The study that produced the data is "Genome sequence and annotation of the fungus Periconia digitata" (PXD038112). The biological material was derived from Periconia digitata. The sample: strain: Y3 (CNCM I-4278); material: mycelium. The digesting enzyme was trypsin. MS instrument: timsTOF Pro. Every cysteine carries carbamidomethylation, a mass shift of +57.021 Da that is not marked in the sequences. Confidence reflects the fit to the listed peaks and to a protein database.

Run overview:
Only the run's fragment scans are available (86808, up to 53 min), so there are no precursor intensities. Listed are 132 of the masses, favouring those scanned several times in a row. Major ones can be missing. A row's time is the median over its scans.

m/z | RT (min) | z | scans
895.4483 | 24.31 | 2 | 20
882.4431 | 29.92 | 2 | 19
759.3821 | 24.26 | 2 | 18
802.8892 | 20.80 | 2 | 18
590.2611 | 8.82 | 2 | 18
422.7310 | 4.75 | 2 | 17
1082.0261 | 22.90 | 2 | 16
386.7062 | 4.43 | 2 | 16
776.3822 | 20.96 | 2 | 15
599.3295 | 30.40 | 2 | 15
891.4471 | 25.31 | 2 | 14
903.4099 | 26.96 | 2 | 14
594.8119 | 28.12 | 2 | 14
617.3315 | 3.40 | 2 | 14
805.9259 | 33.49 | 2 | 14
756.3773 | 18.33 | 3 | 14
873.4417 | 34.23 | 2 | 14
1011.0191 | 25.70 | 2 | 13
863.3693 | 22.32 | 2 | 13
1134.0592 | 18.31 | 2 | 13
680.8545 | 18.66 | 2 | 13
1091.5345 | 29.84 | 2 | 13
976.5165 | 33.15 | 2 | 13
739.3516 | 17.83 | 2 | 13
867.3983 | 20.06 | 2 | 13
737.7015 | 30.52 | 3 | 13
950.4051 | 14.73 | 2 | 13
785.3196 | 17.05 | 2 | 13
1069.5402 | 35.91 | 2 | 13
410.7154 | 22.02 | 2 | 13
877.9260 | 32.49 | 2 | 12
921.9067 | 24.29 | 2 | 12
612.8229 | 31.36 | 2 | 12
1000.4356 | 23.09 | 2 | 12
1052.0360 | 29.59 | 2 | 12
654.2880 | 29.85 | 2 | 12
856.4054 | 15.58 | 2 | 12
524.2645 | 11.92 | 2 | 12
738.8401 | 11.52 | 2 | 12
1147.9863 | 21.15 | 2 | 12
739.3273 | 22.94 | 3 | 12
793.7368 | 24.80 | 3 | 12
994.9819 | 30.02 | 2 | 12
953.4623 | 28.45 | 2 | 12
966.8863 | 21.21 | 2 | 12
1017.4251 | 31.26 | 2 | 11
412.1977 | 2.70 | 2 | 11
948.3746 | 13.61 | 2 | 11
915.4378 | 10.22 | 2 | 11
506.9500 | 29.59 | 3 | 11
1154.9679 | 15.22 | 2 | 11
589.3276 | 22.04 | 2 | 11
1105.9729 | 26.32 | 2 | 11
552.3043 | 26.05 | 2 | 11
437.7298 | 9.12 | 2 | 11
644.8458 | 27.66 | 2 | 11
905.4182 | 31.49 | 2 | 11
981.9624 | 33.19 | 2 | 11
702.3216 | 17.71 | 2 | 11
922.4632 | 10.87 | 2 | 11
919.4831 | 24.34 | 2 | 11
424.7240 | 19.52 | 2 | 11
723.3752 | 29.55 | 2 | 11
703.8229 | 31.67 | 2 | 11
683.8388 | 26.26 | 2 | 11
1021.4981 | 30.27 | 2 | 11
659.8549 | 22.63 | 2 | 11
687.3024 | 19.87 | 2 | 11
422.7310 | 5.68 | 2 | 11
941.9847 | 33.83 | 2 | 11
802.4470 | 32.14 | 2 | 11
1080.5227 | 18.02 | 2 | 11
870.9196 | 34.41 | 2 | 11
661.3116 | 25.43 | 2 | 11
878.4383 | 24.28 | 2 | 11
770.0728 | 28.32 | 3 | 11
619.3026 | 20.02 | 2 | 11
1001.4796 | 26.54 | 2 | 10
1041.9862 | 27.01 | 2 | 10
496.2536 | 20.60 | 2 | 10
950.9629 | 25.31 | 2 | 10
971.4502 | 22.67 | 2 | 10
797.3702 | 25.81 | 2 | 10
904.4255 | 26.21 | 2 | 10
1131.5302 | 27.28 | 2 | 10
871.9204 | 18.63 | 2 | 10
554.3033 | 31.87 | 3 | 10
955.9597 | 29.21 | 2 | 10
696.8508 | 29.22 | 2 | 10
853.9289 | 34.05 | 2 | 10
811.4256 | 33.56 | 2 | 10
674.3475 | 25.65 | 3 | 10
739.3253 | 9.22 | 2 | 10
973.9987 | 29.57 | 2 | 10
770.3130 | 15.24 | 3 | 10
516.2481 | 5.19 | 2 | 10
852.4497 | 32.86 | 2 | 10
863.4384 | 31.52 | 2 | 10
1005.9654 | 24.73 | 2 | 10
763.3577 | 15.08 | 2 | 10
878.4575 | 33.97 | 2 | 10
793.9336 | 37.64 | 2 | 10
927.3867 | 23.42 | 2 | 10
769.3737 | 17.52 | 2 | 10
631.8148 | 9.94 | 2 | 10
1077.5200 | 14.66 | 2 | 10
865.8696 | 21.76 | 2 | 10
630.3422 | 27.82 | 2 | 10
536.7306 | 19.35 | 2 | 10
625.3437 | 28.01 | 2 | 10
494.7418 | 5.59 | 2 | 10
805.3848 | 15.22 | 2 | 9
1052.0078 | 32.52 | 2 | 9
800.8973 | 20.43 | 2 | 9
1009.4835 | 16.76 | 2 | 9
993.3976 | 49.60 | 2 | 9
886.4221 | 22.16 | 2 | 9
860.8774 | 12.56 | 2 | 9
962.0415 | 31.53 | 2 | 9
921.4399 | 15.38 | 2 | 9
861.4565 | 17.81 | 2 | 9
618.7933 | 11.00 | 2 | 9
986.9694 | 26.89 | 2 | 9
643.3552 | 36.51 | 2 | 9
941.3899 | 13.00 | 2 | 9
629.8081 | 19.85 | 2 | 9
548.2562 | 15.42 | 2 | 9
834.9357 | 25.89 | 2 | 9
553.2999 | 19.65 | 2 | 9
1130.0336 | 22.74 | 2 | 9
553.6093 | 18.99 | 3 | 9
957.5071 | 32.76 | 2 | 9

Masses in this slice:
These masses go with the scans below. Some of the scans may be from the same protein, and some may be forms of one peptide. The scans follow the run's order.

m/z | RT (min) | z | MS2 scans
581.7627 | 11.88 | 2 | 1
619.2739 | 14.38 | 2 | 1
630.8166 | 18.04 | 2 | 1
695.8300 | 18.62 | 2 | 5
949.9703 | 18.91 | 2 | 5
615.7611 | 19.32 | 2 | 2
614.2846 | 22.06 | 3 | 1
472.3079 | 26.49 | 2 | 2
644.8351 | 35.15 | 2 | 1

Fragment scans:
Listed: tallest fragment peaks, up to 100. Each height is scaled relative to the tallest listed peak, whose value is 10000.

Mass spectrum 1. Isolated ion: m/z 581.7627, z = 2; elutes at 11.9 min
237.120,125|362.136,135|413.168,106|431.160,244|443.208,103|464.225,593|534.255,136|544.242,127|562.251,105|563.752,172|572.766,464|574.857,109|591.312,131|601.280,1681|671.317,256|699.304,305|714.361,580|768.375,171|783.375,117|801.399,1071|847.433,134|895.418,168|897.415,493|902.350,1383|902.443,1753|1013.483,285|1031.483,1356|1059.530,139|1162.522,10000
Proposed peptide: METSLHMTGR (prob. 0.99)
From: Major facilitator superfamily (MFS) profile domain-containing protein (PDIGIT_LOCUS312, A0A9W4U0Q7)
Peak assignments:
ion	m/z
precursor	1162.522
y8	902.443
y5	601.280
y9	1031.483
y7	801.399
y4	464.225
y6	714.361
precursor-18^2	572.766
b6	699.304
y9-18	1013.483
b4-18	431.160
a5	534.255
b3	362.136
b5-18	544.242
y7-18	783.375
b5	562.251
y8-17^2	443.208

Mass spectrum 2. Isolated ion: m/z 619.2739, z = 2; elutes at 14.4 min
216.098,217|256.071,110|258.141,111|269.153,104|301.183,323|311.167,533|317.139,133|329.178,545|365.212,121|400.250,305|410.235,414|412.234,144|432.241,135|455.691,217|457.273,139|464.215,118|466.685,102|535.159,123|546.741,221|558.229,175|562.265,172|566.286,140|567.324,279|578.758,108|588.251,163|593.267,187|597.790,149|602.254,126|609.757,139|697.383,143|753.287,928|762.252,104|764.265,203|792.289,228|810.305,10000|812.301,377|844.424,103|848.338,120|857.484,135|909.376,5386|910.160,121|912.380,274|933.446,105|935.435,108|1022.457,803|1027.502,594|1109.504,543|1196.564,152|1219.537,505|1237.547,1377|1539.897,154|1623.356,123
Proposed peptide: AGSLVGCEGMEK (prob. 0.99)
From: CsbD-like domain-containing protein (PDIGIT_LOCUS1060, A0A9W4XDN5)
Peak assignments:
ion	m/z
y7	810.305
y8	909.376
precursor	1237.547
y6	753.287
y9	1022.457
b4	329.178
y10	1109.504
b4-18	311.167
b5-18	410.235
a4	301.183
y7-18	792.289
y10-17^2	546.741
b3	216.098
y5	593.267
y4	464.215
y2-18	258.141

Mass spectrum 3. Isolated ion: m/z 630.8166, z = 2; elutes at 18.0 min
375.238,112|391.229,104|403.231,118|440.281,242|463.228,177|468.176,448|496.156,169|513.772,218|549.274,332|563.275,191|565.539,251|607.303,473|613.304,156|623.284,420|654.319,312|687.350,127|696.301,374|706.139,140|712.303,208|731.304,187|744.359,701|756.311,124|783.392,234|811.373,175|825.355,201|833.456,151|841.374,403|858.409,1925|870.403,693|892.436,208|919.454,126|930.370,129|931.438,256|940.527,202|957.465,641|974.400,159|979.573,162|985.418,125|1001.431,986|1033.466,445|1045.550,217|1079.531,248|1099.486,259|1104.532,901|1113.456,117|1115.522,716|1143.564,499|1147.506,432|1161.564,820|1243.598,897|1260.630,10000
Proposed peptide: VGFVNHTDMIK (prob. 0.99)
From: Aminotransferase class I/classII large domain-containing protein (PDIGIT_LOCUS9043, A0A9W4UHB8)
Peak assignments:
ion	m/z
precursor	1260.630
y7	858.409
b9	1001.431
y9	1104.532
y10	1161.564
y6	744.359
b8	870.403
y8	957.465
y10-18	1143.564
y5	607.303
NHTD internal	468.176
y7-17	841.374
b6	654.319
b4	403.231
y3	391.229

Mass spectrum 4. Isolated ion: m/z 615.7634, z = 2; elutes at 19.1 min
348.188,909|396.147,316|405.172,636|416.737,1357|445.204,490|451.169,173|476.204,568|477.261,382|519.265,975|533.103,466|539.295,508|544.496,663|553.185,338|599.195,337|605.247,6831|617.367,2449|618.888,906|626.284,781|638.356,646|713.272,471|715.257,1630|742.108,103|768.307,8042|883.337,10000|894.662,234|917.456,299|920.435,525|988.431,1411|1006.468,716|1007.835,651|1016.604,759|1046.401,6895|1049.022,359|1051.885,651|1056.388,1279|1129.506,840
Proposed peptide: ALYDYEADDR (prob. 0.99)
From: Class E vacuolar protein-sorting machinery protein HSE1 (PDIGIT_LOCUS2953, A0A9W4U943)
Peak assignments:
ion	m/z
y7	883.337
y6	768.307
y8	1046.401
y5	605.247
b9	1056.388
b3	348.188
b5	626.284
y3	405.172
y4	476.204
b4-18	445.204

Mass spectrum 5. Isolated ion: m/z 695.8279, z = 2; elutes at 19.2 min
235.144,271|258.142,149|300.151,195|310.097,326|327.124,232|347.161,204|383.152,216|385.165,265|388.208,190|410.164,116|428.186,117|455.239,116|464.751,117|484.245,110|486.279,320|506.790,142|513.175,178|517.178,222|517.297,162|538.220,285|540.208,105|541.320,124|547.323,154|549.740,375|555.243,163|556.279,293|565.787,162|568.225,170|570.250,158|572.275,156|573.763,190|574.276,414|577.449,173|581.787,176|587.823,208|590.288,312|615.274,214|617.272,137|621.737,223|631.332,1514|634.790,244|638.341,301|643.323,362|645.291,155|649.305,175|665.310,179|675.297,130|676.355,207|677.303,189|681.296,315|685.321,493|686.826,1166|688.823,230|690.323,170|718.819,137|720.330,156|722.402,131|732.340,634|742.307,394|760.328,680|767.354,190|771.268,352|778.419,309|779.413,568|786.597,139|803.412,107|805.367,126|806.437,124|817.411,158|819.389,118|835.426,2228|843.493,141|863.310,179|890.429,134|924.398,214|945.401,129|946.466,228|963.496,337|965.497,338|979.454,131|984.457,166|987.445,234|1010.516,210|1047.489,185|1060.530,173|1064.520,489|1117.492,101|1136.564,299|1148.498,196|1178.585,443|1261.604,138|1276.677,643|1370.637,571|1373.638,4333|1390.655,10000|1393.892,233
Proposed peptide: DPNTQGFGGIEQK (prob. 0.99)
From: CsbD-like domain-containing protein (PDIGIT_LOCUS1060, A0A9W4XDN5)
Peak assignments:
ion	m/z
precursor	1390.655
y8	835.426
y6	631.332
precursor-18^2	686.826
b7	760.328
y10	1064.520
y11	1178.585
b7-18	742.307
y9	963.496
y7	778.419
b5-18	538.220
b10	987.445
b3	327.124
y9-17	946.466
y4	517.297
y8-18	817.411
y2-17	258.142
b4	428.186
b4-18	410.164

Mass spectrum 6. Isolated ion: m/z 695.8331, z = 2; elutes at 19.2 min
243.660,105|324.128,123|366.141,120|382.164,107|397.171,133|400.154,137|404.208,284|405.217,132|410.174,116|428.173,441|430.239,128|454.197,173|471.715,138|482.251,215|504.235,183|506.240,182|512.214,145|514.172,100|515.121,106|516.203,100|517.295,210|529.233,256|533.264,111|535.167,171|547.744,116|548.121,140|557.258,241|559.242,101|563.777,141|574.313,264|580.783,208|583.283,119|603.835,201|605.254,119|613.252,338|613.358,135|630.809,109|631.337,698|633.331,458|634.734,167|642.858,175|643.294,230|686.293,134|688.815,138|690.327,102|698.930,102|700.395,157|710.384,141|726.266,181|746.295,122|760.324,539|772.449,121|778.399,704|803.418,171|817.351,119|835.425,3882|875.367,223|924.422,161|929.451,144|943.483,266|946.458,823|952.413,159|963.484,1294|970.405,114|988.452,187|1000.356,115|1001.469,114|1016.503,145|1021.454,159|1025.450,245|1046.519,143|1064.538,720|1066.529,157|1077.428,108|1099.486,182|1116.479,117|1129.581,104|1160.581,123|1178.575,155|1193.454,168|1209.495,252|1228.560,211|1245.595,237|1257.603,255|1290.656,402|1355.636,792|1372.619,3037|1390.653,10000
The same precursor as scan 5 and at about the same time. Recurring here: scan 5's b7, y4, y6, y8, y9, y10 and y11.
Proposed peptide: DPNTQGFGGIEQK (prob. 0.99)
From: CsbD-like domain-containing protein (PDIGIT_LOCUS1060, A0A9W4XDN5)
Peak assignments:
ion	m/z
precursor	1390.653
y8	835.425
y9	963.484
y9-17	946.458
y10	1064.538
y7	778.399
y6	631.337
b7	760.324
b4	428.173
b6	613.252
y3	404.208
y5	574.313
y12-18	1257.603
y9^2	482.251
y4	517.295
y11-18^2	580.783
b11-17	1099.486
y11	1178.575
y10-18	1046.519
y11-18	1160.581
b8	817.351
b11	1116.479
b4-18	410.174
b10-17	970.405

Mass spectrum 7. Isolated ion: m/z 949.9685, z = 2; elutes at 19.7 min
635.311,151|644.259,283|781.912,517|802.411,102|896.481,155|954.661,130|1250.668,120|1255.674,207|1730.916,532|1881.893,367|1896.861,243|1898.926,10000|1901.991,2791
Proposed peptide: (+42.01)-SSNQNAPGLVSGHAQYVK (prob. 0.60)
From: CsbD-like domain-containing protein (PDIGIT_LOCUS1060, A0A9W4XDN5), if the peptide is right
Peak assignments:
ion	m/z
precursor	1898.926
b6	644.259
y12	1255.674
y7	802.411

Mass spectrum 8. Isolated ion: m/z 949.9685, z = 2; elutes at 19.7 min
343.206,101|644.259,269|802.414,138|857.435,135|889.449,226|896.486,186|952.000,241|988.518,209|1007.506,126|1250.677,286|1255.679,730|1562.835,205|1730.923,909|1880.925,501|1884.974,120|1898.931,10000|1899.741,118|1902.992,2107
Proposed peptide: (+42.01)-SSNQNAPGLVSGHAQYVK (prob. 0.60)
From: CsbD-like domain-containing protein (PDIGIT_LOCUS1060, A0A9W4XDN5), if the peptide is right
Peak assignments:
ion	m/z
precursor	1898.931
y12	1255.679
b6	644.259
y8	889.449
y9	988.518
y7	802.414

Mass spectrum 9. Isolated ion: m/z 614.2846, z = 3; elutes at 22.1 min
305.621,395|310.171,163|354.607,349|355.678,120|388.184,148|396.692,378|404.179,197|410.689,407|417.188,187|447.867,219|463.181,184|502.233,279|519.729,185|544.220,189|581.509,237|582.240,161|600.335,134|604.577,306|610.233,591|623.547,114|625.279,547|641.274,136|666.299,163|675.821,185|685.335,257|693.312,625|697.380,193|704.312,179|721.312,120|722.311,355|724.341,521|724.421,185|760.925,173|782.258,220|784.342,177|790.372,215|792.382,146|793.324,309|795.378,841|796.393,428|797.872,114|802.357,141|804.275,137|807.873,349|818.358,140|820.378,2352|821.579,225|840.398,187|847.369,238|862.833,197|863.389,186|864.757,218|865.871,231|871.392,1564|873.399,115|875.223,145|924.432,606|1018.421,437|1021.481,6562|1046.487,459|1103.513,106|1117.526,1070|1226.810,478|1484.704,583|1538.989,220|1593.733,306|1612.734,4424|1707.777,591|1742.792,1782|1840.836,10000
Proposed peptide: not identified

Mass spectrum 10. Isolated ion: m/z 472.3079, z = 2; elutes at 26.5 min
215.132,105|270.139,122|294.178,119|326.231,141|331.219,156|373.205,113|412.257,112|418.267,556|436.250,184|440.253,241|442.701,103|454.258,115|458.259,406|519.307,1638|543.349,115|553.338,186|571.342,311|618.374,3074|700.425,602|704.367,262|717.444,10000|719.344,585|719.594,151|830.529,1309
Proposed peptide: unknown

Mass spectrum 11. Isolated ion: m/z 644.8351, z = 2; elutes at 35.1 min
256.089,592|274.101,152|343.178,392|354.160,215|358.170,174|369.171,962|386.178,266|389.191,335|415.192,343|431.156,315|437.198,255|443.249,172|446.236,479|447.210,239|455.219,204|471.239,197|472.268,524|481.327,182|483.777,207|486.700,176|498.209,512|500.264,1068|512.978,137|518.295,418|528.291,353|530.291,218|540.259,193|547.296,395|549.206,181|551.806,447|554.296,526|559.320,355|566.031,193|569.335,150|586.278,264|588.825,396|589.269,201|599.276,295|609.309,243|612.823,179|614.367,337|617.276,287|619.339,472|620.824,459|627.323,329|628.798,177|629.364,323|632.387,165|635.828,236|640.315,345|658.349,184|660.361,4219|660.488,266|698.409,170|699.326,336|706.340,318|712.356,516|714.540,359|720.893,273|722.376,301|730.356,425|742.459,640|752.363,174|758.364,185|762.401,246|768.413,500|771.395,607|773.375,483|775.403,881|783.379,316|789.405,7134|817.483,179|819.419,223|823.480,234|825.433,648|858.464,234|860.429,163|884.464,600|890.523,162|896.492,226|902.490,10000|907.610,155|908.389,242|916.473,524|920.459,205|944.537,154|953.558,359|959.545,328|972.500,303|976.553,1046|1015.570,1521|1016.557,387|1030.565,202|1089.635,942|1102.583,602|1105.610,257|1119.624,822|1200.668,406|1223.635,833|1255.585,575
Proposed peptide: DASIIETIAEAR (prob. 0.99)
From: Aminotransferase class I/classII large domain-containing protein (PDIGIT_LOCUS9043, A0A9W4UHB8)
Peak assignments:
ion	m/z
y8	902.490
y7	789.405
y6	660.361
y9	1015.570
b5	500.264
b4-18	369.171
b8-18	825.433
y7-18	771.395
y8-18	884.464
b3-18	256.089
b7-18	712.356
y4	446.236
y10^2	551.806
b7	730.356
y5	559.320
precursor-18^2	635.828
y3-17	358.170
SIIE internal	443.249
b3	274.101

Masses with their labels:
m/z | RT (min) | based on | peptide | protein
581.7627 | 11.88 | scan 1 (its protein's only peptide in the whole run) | METSLHMTGR | Major facilitator superfamily (MFS) profile domain-containing protein (A0A9W4U0Q7) (rests on one peptide)
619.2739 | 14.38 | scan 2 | AGSLVGCEGMEK | CsbD-like domain-containing protein (A0A9W4XDN5)
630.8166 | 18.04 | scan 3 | VGFVNHTDMIK | Aminotransferase class I/classII large domain-containing protein (A0A9W4UHB8)
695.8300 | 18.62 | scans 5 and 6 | DPNTQGFGGIEQK | CsbD-like domain-containing protein (A0A9W4XDN5)
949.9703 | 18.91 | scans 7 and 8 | (+42.01)-SSNQNAPGLVSGHAQYVK (uncertain) | CsbD-like domain-containing protein (A0A9W4XDN5), if the peptide is right
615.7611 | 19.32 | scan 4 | ALYDYEADDR | Class E vacuolar protein-sorting machinery protein HSE1 (A0A9W4U943)
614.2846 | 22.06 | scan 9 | not assigned | -
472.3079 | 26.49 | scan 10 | not assigned | -
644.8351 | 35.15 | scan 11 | DASIIETIAEAR | Aminotransferase class I/classII large domain-containing protein (A0A9W4UHB8)

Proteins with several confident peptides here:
- Scans 2, 5 and 6: 2 peptides of CsbD-like domain-containing protein (PDIGIT_LOCUS1060, A0A9W4XDN5). These scans cover residues 58-82 of its 90 residues. Scans 7 and 8 may belong here too.
- Scans 3 and 11: 2 peptides of Aminotransferase class I/classII large domain-containing protein (PDIGIT_LOCUS9043, A0A9W4UHB8). These scans cover residues 249-260 and 369-379 of its 400 residues.